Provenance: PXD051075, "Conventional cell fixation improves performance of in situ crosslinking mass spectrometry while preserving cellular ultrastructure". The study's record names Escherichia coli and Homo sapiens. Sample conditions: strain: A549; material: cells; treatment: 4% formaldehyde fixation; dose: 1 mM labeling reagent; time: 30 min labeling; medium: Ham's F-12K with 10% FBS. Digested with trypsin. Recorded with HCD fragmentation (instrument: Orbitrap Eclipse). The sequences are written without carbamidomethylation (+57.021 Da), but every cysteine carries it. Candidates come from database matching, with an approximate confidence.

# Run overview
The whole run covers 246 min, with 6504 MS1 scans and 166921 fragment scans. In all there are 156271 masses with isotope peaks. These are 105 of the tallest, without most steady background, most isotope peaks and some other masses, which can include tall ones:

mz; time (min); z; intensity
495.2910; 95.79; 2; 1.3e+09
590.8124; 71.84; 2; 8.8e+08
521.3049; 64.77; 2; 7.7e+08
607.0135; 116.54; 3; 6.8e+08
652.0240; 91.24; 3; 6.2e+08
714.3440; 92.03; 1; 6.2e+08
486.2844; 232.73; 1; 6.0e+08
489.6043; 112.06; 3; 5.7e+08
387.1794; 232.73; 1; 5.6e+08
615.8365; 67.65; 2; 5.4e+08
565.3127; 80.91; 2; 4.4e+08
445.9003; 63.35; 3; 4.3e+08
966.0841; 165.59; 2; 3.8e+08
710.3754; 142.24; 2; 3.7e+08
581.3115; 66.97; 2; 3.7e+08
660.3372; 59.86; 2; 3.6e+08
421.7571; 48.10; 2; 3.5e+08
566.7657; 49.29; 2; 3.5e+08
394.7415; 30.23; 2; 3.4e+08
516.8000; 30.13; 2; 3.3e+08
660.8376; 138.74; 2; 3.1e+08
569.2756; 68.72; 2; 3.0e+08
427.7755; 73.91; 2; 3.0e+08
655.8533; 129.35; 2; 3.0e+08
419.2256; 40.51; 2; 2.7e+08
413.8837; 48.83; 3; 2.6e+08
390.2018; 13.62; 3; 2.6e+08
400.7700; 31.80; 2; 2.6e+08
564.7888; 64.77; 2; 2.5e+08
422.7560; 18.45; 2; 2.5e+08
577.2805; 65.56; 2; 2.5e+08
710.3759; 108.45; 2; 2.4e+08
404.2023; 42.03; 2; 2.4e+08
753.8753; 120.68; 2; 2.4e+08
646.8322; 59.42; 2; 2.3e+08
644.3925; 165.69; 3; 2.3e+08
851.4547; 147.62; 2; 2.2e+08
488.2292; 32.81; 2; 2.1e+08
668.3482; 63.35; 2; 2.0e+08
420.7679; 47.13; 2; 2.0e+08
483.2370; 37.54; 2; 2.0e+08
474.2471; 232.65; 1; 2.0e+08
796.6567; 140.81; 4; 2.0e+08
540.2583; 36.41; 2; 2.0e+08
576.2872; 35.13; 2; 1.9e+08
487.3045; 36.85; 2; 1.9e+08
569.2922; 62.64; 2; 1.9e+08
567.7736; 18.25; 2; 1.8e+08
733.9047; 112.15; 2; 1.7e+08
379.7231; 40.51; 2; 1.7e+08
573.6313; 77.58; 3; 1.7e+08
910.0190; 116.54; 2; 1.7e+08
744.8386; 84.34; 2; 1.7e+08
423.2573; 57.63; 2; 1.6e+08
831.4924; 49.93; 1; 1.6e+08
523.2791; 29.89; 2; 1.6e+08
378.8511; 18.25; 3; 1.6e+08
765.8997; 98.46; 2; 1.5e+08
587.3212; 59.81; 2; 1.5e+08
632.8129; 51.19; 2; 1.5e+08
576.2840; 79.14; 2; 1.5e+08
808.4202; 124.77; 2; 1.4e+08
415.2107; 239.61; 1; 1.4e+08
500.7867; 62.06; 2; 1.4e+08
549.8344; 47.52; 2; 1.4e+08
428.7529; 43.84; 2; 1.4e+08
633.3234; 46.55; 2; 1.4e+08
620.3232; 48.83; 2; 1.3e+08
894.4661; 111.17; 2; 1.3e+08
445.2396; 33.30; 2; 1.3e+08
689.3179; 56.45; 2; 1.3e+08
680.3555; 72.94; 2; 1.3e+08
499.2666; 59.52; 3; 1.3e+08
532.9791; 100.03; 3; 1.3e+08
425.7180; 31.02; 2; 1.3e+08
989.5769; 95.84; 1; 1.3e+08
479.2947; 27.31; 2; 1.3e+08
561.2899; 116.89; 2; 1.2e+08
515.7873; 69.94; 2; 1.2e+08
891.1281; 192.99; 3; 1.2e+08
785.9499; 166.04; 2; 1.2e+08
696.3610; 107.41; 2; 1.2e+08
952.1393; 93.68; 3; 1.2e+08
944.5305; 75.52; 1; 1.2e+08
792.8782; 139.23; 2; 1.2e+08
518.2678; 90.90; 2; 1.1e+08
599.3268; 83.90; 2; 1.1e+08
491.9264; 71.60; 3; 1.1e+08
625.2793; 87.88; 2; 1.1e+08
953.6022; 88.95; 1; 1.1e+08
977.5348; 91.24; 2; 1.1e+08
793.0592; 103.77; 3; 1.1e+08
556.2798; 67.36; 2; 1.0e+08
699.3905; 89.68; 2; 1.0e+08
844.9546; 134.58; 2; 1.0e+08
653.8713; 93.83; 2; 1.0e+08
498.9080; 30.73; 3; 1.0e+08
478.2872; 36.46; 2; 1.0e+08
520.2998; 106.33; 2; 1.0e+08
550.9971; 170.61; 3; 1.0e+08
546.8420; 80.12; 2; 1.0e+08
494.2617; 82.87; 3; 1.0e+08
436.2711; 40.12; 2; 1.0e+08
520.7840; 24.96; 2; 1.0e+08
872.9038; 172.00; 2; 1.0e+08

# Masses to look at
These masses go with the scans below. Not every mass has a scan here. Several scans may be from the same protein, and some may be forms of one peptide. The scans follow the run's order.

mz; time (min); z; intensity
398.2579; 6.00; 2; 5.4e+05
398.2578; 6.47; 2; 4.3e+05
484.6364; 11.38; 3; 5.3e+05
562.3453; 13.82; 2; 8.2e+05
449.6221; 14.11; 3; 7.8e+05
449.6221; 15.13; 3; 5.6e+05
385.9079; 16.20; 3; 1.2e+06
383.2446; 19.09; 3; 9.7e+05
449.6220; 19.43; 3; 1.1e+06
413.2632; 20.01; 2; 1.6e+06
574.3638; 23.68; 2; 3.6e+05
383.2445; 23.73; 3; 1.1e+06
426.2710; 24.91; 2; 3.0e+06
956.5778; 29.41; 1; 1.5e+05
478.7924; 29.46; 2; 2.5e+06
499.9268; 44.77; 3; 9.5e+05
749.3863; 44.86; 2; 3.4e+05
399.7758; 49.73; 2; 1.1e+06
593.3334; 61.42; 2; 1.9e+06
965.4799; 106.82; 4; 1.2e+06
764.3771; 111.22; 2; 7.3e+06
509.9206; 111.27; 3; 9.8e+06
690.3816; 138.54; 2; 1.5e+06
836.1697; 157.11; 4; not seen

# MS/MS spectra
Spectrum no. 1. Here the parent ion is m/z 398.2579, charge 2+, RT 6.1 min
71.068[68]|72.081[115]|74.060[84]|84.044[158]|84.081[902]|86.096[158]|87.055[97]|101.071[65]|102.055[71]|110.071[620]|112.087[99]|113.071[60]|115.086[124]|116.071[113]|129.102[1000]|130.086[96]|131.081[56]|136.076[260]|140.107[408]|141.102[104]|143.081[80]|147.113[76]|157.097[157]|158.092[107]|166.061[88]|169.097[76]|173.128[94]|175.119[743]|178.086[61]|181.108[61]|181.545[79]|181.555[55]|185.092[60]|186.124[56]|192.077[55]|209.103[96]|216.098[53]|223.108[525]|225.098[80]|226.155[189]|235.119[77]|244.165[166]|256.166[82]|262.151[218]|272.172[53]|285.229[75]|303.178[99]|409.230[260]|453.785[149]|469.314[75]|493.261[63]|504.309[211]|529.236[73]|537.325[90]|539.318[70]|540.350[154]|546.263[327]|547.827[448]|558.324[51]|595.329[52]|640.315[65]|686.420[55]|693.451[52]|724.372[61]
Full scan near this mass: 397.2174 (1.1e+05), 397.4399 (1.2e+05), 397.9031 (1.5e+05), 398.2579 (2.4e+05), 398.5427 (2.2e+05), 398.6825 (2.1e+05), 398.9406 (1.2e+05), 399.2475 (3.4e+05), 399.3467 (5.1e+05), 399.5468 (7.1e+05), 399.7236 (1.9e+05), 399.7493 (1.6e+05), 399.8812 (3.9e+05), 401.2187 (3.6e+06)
Best match: AK(+56.03)APKPK
P(correct): 40%
Alternatives: none found
Ion assignments:
129.102  y1-H2O+
84.081  immonium K-NH3
226.155  y2-H2O+
244.165  y2+
540.350  y5+
130.086  y1-NH3+
256.166  b2+
147.113  y1+
469.314  y4+

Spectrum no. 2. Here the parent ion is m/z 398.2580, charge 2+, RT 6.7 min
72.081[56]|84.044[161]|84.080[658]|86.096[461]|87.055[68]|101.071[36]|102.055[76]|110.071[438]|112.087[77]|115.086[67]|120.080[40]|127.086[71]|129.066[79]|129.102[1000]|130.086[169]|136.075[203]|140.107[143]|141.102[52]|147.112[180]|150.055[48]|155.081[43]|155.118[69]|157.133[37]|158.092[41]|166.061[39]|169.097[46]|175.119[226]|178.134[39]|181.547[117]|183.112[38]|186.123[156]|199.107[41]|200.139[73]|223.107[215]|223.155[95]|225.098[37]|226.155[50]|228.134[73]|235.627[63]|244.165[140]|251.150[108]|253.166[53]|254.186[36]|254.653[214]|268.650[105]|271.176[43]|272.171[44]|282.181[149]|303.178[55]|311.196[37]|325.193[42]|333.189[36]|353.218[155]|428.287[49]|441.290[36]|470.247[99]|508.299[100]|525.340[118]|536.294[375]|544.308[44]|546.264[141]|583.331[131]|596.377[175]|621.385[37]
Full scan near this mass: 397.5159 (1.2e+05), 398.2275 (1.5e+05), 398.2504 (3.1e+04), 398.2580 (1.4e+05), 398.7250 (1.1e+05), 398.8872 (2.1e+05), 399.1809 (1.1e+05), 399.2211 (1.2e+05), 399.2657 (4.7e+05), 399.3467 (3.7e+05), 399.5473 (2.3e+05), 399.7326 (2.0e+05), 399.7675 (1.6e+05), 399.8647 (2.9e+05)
Best match: AKAPK(+56.03)PK
P(correct): 40%
Alternatives: none found
Ion assignments:
129.102  y1-H2O+
84.080  immonium K-NH3
147.112  y1+
596.377  y5+
130.086  y1-NH3+
244.165  y2+
525.340  y4+
200.139  b2+
253.166  b3-H2O+
226.155  y2-H2O+
428.287  y3+
271.176  b3+
183.112  b2-NH3+

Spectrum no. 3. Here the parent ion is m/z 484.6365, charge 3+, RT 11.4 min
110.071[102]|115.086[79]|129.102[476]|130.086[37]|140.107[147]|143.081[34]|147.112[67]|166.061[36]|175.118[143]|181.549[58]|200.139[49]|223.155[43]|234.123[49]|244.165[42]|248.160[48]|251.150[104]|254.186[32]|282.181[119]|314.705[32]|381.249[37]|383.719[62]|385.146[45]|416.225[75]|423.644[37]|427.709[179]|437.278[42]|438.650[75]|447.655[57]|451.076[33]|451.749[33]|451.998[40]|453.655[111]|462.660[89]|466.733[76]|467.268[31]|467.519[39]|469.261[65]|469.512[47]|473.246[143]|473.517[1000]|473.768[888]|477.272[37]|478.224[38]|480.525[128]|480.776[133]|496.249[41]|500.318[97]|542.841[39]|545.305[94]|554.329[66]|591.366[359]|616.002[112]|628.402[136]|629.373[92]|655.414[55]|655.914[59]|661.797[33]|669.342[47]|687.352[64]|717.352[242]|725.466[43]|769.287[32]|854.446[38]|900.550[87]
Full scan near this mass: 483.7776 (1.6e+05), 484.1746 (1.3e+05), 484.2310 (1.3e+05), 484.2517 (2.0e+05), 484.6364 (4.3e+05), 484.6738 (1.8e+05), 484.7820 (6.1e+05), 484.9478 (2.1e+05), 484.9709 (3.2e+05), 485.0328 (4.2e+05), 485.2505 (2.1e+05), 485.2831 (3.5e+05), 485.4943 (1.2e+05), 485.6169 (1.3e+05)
Best match: AAKPK(+56.03)SGKPK(+56.03)VTK
P(correct): 35%
Alternatives: none found
Ion assignments:
129.102  y1-H2O+
591.366  y10++
628.402  y5+
900.550  y8+
115.086  a2+
147.112  y1+
655.914  y11++ iso1
655.414  y11++
248.160  y2+
437.278  y11+++
542.841  y9++
130.086  y1-NH3+
143.081  b2+
314.705  y5++

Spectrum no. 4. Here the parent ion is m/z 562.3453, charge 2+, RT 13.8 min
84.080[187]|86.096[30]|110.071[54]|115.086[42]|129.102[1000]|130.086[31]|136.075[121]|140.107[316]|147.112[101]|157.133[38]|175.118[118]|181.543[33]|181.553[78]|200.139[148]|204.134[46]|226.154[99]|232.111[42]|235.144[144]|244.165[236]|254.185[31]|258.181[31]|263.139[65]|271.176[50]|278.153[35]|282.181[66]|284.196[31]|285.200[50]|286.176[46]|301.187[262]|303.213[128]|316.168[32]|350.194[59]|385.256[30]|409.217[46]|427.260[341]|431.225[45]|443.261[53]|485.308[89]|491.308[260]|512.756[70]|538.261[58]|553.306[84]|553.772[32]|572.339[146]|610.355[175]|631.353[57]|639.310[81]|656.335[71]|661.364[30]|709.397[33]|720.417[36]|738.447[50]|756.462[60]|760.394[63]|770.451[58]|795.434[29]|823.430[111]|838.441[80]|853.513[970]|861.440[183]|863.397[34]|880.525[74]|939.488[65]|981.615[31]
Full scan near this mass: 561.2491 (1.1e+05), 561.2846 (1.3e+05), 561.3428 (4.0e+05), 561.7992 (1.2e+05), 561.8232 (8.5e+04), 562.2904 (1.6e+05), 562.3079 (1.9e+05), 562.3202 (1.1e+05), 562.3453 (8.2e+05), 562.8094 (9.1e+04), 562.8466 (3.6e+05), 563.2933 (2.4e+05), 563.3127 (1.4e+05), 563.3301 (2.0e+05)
Best match: AAKPK(+56.03)SGK(+56.03)PK
P(correct): 90%
Alternatives: none found
Ion assignments:
129.102  y1-H2O+
853.513  y7+
427.260  y7++
491.308  y8++
244.165  y2+
84.080  immonium K-NH3
610.355  internal PK(+56.03)SGK(+56.03)
572.339  y5+
147.112  y1+
226.154  y2-H2O+
485.308  y4+
880.525  b8+
756.462  y6+
738.447  y6-H2O+
271.176  b3+
115.086  a2+
130.086  y1-NH3+
981.615  y8+

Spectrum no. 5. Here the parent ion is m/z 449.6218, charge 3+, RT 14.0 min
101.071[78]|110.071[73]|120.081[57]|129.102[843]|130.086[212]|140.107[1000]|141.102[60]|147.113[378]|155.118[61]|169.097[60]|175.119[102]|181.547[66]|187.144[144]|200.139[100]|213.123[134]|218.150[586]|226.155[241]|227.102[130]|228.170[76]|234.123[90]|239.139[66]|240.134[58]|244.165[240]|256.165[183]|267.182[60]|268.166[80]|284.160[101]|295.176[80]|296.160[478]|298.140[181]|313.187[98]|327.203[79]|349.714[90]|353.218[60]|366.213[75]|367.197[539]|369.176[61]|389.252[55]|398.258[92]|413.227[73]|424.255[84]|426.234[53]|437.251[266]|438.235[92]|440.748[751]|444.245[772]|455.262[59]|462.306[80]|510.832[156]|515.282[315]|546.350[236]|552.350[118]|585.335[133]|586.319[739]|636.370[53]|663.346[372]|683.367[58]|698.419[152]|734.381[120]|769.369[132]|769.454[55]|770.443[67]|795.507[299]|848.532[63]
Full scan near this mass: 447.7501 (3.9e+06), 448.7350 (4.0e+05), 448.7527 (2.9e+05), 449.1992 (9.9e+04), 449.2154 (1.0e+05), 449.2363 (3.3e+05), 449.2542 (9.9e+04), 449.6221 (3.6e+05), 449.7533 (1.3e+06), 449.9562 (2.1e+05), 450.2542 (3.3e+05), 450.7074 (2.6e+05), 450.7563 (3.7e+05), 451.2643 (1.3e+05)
Best match: AK(+56.03)APKPKAAK(+56.03)PK
P(correct): 75%
Alternatives: AK(+56.03)APKPK(+56.03)AAKPK (confidence 10%)
Localization is not certain.
Ion assignments (first sequence):
129.102  y1-H2O+
147.113  y1+
795.507  y7+
226.155  y2-H2O+
244.165  y2+
546.350  y10++
130.086  y1-NH3+
256.165  b2+
510.832  y9++
552.350  b5+
398.258  y7++
424.255  b4+
462.306  y8++
268.166  b5-NH3++
327.203  b3+
228.170  a2+
239.139  b2-NH3+
848.532  b8+
353.218  internal K(+56.03)AP
389.252  b7++

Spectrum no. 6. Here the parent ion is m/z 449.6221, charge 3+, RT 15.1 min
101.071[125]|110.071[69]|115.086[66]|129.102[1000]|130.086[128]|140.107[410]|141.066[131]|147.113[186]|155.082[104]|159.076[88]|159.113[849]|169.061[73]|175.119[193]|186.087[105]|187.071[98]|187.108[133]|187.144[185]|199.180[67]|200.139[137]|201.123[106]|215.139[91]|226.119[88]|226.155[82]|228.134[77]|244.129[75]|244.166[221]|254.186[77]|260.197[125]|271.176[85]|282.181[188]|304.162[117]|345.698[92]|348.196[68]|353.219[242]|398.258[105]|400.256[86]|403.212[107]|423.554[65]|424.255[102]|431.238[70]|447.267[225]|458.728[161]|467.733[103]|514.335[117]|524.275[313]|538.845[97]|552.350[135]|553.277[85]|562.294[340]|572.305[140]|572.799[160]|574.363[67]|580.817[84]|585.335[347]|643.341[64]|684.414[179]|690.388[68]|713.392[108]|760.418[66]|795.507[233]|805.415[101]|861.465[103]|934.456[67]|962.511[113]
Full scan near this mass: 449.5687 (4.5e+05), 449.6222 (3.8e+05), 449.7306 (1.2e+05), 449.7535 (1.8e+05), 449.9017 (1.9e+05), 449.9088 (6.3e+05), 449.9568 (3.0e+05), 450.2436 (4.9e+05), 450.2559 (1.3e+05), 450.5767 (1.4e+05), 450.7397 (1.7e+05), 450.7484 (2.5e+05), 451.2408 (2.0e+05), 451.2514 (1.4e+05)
Best match: AKAPK(+56.03)PK(+56.03)AAKPK
P(correct): 80%
Alternatives: none found
Ion assignments:
129.102  y1-H2O+
795.507  y7+
244.166  y2+
147.113  y1+
200.139  b2+
552.350  b5+
130.086  y1-NH3+
514.335  y5+
398.258  y7++
538.845  y9++
271.176  b3+
226.155  y2-H2O+
574.363  y10++

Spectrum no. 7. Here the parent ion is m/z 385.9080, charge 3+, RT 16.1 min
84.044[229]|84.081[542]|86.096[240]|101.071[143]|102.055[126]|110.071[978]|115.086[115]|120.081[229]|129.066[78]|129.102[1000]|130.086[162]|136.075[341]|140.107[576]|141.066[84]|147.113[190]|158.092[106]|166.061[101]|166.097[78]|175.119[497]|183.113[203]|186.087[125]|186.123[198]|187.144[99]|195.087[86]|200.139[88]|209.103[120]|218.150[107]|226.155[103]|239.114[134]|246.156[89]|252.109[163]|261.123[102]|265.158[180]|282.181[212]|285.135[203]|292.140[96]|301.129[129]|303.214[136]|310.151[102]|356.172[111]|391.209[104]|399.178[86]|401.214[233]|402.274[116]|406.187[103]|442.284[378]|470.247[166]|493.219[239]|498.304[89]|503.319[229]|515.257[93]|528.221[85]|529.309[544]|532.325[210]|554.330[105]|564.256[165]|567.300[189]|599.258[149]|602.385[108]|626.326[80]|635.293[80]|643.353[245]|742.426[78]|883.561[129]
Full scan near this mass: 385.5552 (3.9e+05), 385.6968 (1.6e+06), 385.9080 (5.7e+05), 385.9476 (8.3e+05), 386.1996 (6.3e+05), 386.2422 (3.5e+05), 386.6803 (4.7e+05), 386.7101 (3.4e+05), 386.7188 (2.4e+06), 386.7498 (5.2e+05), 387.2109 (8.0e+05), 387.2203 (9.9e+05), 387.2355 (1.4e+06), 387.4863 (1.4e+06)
Best match: SGKPK(+56.03)VTK(+56.03)AK
P(correct): 40%
Alternatives: none found
Ion assignments:
129.102  y1-H2O+
84.081  immonium K-NH3
442.284  y7++
503.319  y4+
147.113  y1+
130.086  y1-NH3+
883.561  y7+
402.274  y3+
602.385  y5+
218.150  y2+
554.330  b5+
200.139  y2-H2O+

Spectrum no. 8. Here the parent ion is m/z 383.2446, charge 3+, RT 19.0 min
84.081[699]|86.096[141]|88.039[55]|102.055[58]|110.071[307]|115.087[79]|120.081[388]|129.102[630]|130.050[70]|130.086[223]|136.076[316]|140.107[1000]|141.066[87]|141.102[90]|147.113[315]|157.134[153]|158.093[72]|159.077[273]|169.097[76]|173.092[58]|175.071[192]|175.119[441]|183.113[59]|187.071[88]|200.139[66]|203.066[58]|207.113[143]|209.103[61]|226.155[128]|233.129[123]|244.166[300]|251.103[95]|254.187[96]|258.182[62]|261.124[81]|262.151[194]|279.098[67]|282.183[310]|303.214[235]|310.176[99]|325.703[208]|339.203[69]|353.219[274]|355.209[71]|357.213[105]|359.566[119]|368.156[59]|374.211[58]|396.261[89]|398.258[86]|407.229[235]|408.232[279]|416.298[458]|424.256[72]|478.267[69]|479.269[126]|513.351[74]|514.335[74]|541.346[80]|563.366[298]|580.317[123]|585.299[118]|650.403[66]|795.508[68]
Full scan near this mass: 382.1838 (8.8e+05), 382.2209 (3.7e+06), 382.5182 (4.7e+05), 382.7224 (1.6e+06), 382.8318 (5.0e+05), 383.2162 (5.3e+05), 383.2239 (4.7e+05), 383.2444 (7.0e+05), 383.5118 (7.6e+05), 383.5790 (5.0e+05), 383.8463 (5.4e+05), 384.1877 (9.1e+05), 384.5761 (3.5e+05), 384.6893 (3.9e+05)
Best match: APK(+56.03)PK(+56.03)AAKPK
P(correct): 35%
Alternatives: none found
Ion assignments:
84.081  immonium K-NH3
129.102  y1-H2O+
147.113  y1+
244.166  y2+
353.219  b3+
130.086  y1-NH3+
226.155  y2-H2O+
359.566  y9+++
141.102  a2+
398.258  y7++
169.097  b2+
514.335  y5+
795.508  y7+

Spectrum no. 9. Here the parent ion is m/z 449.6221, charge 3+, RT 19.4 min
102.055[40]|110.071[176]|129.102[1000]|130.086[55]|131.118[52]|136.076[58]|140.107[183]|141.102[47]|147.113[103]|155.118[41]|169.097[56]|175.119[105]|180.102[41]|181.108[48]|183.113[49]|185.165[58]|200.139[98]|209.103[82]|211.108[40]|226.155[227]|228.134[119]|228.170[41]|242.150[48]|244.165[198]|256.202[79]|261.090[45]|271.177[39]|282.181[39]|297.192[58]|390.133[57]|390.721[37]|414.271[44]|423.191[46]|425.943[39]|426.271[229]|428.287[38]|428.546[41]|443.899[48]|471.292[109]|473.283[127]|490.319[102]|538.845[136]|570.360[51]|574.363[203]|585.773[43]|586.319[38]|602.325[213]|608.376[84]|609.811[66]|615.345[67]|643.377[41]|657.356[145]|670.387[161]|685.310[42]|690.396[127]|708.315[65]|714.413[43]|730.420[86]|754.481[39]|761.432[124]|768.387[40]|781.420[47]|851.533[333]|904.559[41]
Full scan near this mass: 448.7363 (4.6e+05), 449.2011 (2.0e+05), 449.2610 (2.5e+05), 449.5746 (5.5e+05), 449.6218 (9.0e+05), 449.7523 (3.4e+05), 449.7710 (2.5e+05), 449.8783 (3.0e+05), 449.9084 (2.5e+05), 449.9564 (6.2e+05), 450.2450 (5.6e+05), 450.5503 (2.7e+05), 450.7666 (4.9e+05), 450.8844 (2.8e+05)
Best match: AKAPKPK(+56.03)AAK(+56.03)PK
P(correct): 90%
Alternatives: none found
Ion assignments:
129.102  y1-H2O+
851.533  y7+
426.271  y7++
226.155  y2-H2O+
574.363  y10++
244.165  y2+
538.845  y9++
147.113  y1+
490.319  y8++
200.139  b2+
608.376  internal PK(+56.03)AAK(+56.03)
297.192  b6++
130.086  y1-NH3+
570.360  y5+
183.113  b2-NH3+
271.177  b3+
754.481  y6+
425.943  y11+++
428.287  y3+

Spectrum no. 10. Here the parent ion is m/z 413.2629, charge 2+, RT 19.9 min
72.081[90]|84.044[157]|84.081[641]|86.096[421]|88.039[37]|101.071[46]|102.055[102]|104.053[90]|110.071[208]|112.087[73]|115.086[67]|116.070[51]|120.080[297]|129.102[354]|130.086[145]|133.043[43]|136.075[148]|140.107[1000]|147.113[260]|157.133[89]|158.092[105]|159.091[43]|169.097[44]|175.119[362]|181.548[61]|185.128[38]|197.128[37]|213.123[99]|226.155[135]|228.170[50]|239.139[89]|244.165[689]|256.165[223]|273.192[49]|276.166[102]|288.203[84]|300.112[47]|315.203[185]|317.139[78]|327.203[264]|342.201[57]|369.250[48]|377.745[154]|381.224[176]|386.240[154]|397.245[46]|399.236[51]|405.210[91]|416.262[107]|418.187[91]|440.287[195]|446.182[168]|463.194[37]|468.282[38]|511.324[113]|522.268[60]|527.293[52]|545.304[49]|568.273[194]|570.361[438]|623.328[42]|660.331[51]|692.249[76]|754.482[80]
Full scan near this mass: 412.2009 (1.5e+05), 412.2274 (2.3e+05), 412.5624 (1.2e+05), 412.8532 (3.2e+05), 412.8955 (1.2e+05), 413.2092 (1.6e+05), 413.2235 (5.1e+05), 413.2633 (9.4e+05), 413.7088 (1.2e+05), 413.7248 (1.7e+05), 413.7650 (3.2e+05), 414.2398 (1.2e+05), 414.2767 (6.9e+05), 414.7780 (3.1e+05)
Best match: AK(+56.03)K(+56.03)AAPK
P(correct): 90%
Alternatives: none found
Ion assignments:
244.165  y2+
84.081  immonium K-NH3
570.361  y5+
129.102  y1-H2O+
327.203  internal K(+56.03)AA
147.113  y1+
256.165  b2+
440.287  b3+
315.203  y3+
386.240  y4+
377.745  y6++
130.086  y1-NH3+
226.155  y2-H2O+
511.324  b4+
239.139  b2-NH3+
754.482  y6+
228.170  a2+

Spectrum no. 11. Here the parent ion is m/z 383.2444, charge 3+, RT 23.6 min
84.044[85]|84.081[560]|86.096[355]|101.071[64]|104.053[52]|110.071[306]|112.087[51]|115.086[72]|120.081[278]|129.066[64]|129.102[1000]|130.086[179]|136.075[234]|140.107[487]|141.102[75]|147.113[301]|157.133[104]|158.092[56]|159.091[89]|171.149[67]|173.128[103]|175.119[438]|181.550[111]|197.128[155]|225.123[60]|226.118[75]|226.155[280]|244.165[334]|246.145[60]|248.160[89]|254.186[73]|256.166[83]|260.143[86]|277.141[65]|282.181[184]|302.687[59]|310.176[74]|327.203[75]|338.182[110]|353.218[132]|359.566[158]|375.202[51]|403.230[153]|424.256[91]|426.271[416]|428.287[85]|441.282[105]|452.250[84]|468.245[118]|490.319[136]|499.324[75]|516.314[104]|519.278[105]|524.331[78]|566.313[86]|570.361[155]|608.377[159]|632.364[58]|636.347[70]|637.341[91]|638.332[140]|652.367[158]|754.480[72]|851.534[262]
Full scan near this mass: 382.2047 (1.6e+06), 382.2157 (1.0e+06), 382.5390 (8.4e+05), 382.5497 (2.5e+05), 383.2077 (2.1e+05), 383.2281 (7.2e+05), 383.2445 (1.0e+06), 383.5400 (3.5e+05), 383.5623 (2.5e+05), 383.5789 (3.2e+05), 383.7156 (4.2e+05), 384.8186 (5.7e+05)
Relative to scan 9, this peptide measures about 199.13 Da lighter. Recurring here: that scan's y1+, y2+, y3+, y5+, y6+, y7+, y7++ and y8++. Moved by the same mass, divided by the ion's charge: scan 9's y11+++ to 359.566 (y9+++ here).
Best match: APKPK(+56.03)AAK(+56.03)PK
P(correct): 90%
Alternatives: none found
Ion assignments:
129.102  y1-H2O+
84.081  immonium K-NH3
426.271  y7++
244.165  y2+
147.113  y1+
226.155  y2-H2O+
851.534  y7+
130.086  y1-NH3+
608.377  internal PK(+56.03)AAK(+56.03)
359.566  y9+++
570.361  y5+
490.319  y8++
353.218  internal PK(+56.03)A
424.256  internal PK(+56.03)AA
428.287  y3+
327.203  internal K(+56.03)AA
141.102  a2+
499.324  y4+
754.480  y6+

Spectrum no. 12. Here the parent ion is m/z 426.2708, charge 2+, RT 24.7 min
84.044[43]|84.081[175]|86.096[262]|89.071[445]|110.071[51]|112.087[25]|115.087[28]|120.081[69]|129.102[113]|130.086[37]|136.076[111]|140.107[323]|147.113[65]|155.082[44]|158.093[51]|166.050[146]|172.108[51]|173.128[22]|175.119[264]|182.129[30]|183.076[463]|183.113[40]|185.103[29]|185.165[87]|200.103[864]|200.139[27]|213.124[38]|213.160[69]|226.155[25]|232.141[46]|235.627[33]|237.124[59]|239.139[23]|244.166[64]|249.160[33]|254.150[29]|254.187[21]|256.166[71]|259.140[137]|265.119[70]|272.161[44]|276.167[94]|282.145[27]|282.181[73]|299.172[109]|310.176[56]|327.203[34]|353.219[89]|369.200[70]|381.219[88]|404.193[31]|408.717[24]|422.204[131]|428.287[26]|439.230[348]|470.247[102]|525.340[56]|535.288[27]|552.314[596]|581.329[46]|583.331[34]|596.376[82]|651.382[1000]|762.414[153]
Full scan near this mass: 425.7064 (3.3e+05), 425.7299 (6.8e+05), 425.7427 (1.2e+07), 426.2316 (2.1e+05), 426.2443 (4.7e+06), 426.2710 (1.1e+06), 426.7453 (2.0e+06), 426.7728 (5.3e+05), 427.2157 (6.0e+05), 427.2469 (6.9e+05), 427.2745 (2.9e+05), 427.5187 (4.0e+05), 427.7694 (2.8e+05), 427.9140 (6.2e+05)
Best match: AK(+56.03)APK(+56.03)PK
P(correct): 40%
Alternatives: none found
Ion assignments:
84.081  immonium K-NH3
129.102  y1-H2O+
353.219  b6++
596.376  y5+
256.166  b2+
147.113  y1+
244.166  y2+
310.176  b3-NH3+
525.340  y4+
130.086  y1-NH3+
327.203  b3+
428.287  y3+
226.155  y2-H2O+
239.139  b2-NH3+

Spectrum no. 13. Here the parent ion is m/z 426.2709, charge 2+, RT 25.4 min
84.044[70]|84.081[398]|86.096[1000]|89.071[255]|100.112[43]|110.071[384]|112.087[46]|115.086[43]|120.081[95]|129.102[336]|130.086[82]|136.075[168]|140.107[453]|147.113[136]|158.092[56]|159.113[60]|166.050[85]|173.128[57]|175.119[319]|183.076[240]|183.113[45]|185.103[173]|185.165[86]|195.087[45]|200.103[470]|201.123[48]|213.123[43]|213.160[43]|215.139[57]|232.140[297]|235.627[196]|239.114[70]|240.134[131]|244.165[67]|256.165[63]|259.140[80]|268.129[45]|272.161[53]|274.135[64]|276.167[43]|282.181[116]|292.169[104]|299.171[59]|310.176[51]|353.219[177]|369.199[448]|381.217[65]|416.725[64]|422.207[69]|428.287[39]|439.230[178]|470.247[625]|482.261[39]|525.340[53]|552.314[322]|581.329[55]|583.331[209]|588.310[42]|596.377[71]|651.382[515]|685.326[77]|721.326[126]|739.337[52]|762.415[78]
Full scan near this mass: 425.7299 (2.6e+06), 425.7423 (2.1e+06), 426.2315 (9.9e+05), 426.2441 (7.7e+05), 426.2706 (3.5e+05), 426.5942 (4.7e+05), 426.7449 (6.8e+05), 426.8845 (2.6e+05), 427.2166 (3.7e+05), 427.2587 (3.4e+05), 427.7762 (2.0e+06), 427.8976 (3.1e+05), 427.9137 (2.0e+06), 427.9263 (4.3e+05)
Best match: AK(+56.03)APK(+56.03)PK
P(correct): 40%
Alternatives: none found
Ion assignments:
84.081  immonium K-NH3
129.102  y1-H2O+
353.219  b6++
147.113  y1+
130.086  y1-NH3+
596.377  y5+
244.165  y2+
256.165  b2+
525.340  y4+
310.176  b3-NH3+
428.287  y3+

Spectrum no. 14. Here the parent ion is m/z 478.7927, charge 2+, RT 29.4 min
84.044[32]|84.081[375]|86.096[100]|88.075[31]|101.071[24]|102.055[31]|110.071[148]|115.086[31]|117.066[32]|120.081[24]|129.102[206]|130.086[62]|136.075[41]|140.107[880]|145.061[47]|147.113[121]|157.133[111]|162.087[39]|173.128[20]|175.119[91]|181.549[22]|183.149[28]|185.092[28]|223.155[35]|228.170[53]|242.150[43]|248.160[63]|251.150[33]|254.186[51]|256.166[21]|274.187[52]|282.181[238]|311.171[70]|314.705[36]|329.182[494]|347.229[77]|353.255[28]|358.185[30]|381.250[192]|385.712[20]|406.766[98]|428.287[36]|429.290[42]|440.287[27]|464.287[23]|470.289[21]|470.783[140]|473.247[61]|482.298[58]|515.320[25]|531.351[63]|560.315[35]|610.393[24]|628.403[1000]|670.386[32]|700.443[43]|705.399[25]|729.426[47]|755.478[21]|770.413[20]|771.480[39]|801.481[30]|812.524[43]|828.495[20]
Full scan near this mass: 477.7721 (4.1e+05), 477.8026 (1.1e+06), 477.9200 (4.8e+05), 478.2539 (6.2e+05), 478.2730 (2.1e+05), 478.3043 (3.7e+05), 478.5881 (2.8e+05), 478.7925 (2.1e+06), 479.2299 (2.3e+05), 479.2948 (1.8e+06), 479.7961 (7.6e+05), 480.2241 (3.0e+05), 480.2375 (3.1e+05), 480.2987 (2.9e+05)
Best match: SGK(+56.03)PK(+56.03)VTK
P(correct): 90%
Alternatives: none found
Ion assignments:
628.403  y5+
329.182  b3+
84.081  immonium K-NH3
129.102  y1-H2O+
381.250  internal PK(+56.03)V
147.113  y1+
406.766  y6++
347.229  y3+
311.171  b3-H2O+
248.160  y2+
531.351  y4+
130.086  y1-NH3+
482.298  internal PK(+56.03)VT
145.061  b2+
812.524  y6+
314.705  y5++
117.066  a2+
610.393  y5-H2O+

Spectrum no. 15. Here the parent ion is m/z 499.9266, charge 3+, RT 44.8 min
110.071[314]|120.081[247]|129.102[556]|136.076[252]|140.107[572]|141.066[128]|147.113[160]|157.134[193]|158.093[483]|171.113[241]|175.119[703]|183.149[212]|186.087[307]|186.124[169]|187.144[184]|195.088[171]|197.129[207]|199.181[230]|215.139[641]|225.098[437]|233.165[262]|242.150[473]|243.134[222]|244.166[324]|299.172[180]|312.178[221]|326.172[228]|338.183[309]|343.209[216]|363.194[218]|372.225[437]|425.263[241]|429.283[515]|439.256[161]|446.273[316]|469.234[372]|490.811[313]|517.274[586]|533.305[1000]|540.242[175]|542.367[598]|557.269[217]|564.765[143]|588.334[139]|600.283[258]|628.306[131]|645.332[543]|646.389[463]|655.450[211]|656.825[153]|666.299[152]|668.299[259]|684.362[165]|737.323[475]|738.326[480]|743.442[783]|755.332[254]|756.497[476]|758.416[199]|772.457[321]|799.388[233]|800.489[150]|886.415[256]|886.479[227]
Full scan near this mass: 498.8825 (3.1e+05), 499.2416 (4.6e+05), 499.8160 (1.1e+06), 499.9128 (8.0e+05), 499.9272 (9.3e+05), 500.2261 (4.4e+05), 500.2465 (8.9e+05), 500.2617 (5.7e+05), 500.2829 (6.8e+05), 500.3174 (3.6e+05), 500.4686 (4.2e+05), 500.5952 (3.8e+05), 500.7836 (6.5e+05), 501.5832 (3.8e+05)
Best match: SHISDQSPLSSK(+56.03)R
P(correct): 90%
Alternatives: none found
Ion assignments:
533.305  y4+
743.442  y6+
175.119  y1+
158.093  y1-NH3+
737.323  b7-H2O+
646.389  y5+
225.098  b2+
372.225  y6++
446.273  y3+
110.071  immonium H
338.183  b3+
668.299  b6+
755.332  b7+
540.242  b5+

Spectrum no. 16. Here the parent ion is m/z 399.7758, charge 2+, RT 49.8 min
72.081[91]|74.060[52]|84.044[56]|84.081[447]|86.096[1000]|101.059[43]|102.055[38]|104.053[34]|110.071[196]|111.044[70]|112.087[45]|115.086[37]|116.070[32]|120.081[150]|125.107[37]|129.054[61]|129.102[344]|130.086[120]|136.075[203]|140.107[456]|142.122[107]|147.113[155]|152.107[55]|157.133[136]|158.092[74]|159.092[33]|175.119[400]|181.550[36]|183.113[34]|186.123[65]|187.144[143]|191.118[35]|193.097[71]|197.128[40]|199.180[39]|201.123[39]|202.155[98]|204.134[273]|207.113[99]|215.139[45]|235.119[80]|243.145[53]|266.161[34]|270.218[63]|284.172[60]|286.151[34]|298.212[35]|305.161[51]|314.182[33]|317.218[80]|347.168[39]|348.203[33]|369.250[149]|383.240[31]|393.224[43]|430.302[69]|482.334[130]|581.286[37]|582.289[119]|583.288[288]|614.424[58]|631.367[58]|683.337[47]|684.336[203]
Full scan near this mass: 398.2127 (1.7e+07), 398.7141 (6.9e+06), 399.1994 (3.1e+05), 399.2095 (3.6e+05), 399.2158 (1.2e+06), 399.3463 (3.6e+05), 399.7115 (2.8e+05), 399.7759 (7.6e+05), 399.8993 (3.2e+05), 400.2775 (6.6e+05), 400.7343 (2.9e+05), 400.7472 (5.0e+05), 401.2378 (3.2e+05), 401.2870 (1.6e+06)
Best match: IAILALGK
P(correct): 90%
Alternatives: IAIALLGK (confidence 5%)
Two adjacent residues could be the other way round.
Ion assignments (first sequence):
86.096  immonium L/I
84.081  immonium K-NH3
129.102  y1-H2O+
204.134  y2+
147.113  y1+
369.250  internal AILA
157.133  a2+
482.334  b5+
130.086  y1-NH3+
317.218  y3+
186.123  y2-H2O+
270.218  a3+
614.424  y6+
298.212  b3+

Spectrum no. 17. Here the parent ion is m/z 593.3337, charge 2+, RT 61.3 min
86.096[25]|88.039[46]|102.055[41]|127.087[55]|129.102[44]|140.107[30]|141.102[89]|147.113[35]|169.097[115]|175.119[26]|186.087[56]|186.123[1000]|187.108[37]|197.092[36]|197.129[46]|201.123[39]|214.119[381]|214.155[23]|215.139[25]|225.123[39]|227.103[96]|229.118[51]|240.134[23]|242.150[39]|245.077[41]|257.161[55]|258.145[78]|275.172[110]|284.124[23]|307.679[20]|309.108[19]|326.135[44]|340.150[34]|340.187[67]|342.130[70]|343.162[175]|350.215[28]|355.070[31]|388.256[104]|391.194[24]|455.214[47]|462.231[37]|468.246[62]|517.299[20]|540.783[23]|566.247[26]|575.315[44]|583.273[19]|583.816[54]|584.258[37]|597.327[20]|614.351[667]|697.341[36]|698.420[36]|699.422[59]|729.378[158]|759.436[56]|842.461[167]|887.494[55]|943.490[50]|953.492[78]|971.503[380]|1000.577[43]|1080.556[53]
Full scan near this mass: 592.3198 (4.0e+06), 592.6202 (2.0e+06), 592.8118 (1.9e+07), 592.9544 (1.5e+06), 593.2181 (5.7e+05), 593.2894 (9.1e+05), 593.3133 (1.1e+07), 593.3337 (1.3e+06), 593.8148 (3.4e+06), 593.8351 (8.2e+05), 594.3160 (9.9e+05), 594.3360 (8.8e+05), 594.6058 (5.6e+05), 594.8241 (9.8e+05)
Best match: GQLQK(+56.03)LASER
P(correct): 40%
Alternatives: none found
Ion assignments:
759.436  y6+
186.087  b2+
887.494  y7+
575.315  y5+
1000.577  y8+
102.055  immonium E
462.231  y4+
175.119  y1+
86.096  immonium L/I
391.194  y3+

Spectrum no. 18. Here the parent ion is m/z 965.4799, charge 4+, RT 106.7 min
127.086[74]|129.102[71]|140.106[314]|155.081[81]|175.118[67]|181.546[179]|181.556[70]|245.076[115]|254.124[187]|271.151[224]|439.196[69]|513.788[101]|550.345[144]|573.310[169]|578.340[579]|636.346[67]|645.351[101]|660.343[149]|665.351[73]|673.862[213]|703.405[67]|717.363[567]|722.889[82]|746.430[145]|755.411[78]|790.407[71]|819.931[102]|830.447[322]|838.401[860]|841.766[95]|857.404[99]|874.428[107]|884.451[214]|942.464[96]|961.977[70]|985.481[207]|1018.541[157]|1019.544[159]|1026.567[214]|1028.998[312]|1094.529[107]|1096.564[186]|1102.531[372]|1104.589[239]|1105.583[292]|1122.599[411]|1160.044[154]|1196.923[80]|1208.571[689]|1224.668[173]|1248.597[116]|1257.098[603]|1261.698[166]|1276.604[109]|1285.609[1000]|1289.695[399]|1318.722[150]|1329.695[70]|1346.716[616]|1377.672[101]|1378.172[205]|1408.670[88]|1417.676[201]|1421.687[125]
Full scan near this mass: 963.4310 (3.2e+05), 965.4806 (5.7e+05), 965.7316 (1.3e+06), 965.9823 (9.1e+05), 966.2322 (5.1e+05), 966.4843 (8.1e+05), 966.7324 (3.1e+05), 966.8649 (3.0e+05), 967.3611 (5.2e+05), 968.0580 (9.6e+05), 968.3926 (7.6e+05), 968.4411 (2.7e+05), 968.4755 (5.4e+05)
Best match: NRPPLPAGTNSK(+56.03)GPPDFSSDEEREPTPVLGSGAAAAGR
P(correct): 90%
Alternatives: none found
Ion assignments:
1285.609  y26++
838.401  y25+++
1208.571  y24++
1346.716  b13+
1257.098  y25++
578.340  b5+
717.363  y9+
1289.695  b12+
1102.531  y22++
830.447  y10+
1028.998  y21++
1105.583  b11+
271.151  b2+
1026.567  y12+
884.451  y18++
673.862  b13++
985.481  y20++
1378.172  y27++ iso1
254.124  b2-NH3+
1224.668  y14+
573.310  y7+
1261.698  a12+
1019.544  b10+ iso1
1018.541  b10+
1160.044  y23++
1318.722  a13+
660.343  y8+
746.430  b7+
550.345  a5+
245.076  internal DE
1276.604  y26-H2O++
1094.529  y33+++
819.931  y17++
1377.672  y27++
513.788  y12++
645.351  b12++
857.404  y26+++
1408.670  b26-NH3++
155.081  internal GP
1196.923  y36+++
755.411  y16++
127.086  internal GP-CO
665.351  b13-NH3++
1329.695  b13-NH3+
636.346  b12-H2O++
175.118  y1+

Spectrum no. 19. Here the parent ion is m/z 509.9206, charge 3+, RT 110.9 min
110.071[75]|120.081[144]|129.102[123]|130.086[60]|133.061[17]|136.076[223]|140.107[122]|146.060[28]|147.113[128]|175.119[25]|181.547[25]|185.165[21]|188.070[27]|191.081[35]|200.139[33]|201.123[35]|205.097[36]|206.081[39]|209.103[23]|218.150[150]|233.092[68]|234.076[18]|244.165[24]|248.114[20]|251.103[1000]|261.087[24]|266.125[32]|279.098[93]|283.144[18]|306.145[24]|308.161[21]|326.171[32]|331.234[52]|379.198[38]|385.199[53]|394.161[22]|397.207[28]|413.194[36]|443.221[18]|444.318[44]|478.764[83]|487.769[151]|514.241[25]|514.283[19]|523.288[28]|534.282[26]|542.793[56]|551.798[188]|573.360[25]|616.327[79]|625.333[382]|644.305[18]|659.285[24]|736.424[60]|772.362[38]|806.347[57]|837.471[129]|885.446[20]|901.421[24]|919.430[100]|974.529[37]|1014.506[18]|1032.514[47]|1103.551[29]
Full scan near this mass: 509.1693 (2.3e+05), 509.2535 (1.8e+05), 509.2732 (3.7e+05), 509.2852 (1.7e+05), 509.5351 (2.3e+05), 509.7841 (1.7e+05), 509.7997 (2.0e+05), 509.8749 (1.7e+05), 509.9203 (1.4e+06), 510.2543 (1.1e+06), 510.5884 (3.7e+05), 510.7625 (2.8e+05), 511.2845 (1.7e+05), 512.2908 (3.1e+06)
Best match: DYFGAHTYELLAK
P(correct): 90%
Alternatives: none found
Ion assignments:
251.103  a2+
625.333  y11++
136.076  immonium Y
551.798  y10++
487.769  y8++
218.150  y2+
120.081  immonium F
837.471  y7+
147.113  y1+
129.102  y1-H2O+
279.098  b2+
478.764  y8-H2O++
616.327  y11-H2O++
110.071  immonium H
736.424  y6+
130.086  y1-NH3+
542.793  y10-H2O++
331.234  y3+
444.318  y4+
974.529  y8+
413.194  internal FGAH
205.097  internal FG
201.123  y2-NH3+
200.139  y2-H2O+
266.125  internal GAH
523.288  y9++
573.360  y5+
261.087  b2-H2O+
209.103  internal AH
394.161  internal TYE
514.283  y9-H2O++

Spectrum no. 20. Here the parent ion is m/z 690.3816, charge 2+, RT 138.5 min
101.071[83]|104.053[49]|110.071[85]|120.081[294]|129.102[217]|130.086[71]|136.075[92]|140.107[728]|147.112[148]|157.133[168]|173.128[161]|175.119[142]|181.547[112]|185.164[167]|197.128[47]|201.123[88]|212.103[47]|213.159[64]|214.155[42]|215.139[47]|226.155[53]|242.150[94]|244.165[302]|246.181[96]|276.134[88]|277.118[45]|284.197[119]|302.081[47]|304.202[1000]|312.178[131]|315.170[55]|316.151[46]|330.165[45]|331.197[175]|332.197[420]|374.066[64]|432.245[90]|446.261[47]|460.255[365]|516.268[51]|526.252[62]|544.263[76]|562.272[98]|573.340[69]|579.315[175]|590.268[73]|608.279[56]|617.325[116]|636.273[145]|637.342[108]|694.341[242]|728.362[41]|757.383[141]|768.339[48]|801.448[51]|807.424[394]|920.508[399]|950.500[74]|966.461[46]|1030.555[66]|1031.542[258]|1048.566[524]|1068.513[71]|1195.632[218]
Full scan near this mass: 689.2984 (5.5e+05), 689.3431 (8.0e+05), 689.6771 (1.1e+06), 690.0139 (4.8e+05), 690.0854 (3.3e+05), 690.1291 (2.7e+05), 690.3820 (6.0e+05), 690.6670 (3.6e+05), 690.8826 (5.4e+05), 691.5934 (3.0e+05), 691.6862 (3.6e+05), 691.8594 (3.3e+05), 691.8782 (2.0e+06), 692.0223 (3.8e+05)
Best match: K(+56.03)FQILDFTSPK
P(correct): 90%
Alternatives: none found
Ion assignments:
304.202  a2+
1048.566  y9+
332.197  b2+
920.508  y8+
807.424  y7+
460.255  b3+
244.165  y2+
120.081  immonium F
694.341  y6+
1195.632  y10+
129.102  y1-H2O+
579.315  y5+
331.197  y3+
157.133  a1+
147.112  y1+
617.325  b10++
242.150  internal QI
432.245  y4+
276.134  internal FQ
101.071  immonium Q
130.086  y1-NH3+
573.340  b4+
1030.555  y9-H2O+
315.170  b2-NH3+
226.155  y2-H2O+
516.268  y9-NH3++
801.448  b6+
214.155  internal QI-CO

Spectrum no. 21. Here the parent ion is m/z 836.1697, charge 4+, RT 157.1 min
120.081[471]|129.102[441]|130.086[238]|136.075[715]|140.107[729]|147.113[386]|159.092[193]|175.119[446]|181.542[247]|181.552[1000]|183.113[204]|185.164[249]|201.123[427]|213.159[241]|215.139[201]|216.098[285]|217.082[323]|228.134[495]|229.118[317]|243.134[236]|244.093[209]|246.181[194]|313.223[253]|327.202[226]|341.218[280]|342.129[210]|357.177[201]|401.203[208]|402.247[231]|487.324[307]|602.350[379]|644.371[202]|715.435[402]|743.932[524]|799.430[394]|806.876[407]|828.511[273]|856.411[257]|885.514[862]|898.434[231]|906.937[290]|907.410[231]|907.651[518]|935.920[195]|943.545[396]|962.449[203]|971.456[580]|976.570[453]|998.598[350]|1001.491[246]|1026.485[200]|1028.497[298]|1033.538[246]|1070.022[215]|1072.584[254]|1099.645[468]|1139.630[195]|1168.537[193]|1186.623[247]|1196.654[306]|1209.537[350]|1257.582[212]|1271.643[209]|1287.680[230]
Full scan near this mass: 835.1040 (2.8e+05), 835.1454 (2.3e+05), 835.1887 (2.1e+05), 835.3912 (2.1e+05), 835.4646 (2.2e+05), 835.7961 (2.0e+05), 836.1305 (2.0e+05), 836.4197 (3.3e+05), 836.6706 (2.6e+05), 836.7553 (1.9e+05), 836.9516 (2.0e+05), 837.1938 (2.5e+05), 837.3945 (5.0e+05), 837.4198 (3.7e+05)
Best match: TDK(+56.03)PRQEDKDDLDVTELTNEDLLDQLVK
P(correct): 85%
Alternatives: none found
Ion assignments:
971.456  b16++
129.102  y1-H2O+
806.876  b13++
715.435  y6+
943.545  y8+
147.113  y1+
602.350  y5+
217.082  b2+
487.324  y4+
906.937  b15++
341.218  internal QLV
828.511  y7+
856.411  b14++
1072.584  y9+
1186.623  y10+
130.086  y1-NH3+
1287.680  y11+
1257.582  b21++
401.203  b3+
962.449  b16-H2O++
357.177  internal LDQ
1026.485  b8+
246.181  y2+

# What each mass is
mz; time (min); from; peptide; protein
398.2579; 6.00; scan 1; AK(+56.03)APKPK (only a guess); H1-3, if the peptide is right
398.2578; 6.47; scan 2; AKAPK(+56.03)PK (only a guess); H1-3, if the peptide is right
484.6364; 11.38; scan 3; AAKPK(+56.03)SGKPK(+56.03)VTK (only a guess); H1-3, if the peptide is right
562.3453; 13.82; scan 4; AAKPK(+56.03)SGK(+56.03)PK; H1-3
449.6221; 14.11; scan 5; AK(+56.03)APKPKAAK(+56.03)PK (site uncertain); H1-3
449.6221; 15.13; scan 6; AKAPK(+56.03)PK(+56.03)AAKPK (uncertain); H1-3, if the peptide is right
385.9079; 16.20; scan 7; SGKPK(+56.03)VTK(+56.03)AK (only a guess); H1-3, if the peptide is right
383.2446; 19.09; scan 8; APK(+56.03)PK(+56.03)AAKPK (only a guess); H1-3, if the peptide is right
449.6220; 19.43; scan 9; AKAPKPK(+56.03)AAK(+56.03)PK; H1-3
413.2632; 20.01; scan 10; AK(+56.03)K(+56.03)AAPK; H1-3
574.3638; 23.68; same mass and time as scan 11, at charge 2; APKPK(+56.03)AAK(+56.03)PK; H1-3
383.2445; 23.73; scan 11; APKPK(+56.03)AAK(+56.03)PK; H1-3
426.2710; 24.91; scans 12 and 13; AK(+56.03)APK(+56.03)PK (only a guess); H1-3, if the peptide is right
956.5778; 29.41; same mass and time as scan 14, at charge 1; SGK(+56.03)PK(+56.03)VTK; H1-3
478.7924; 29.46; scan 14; SGK(+56.03)PK(+56.03)VTK; H1-3
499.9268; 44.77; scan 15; SHISDQSPLSSK(+56.03)R; TMPO
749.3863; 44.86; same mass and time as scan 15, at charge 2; SHISDQSPLSSK(+56.03)R; TMPO
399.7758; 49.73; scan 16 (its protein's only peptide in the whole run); IAILALGK; SLC26A4 (rests on one peptide)
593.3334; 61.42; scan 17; GQLQK(+56.03)LASER (only a guess); TMPO, if the peptide is right
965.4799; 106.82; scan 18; NRPPLPAGTNSK(+56.03)GPPDFSSDEEREPTPVLGSGAAAAGR; TMPO
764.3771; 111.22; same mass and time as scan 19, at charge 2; DYFGAHTYELLAK; PGD
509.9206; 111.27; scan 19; DYFGAHTYELLAK; PGD
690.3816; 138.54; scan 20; K(+56.03)FQILDFTSPK; MRPL1
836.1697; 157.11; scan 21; TDK(+56.03)PRQEDKDDLDVTELTNEDLLDQLVK; TMPO

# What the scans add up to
- Scans 4, 5, 9, 10, 11 and 14: 5 peptides of Histone H1.3 (H1-3, P16402). These scans cover residues 193-219 of its 221 residues. Scans 1, 2, 3, 6, 7, 8, 12 and 13 may belong here too.
- Scans 15, 18 and 21: 3 peptides of Lamina-associated polypeptide 2, isoform alpha (TMPO, P42166). These scans cover residues 49-86, 99-126 and 345-357 of its 694 residues. Scan 17 may belong here too.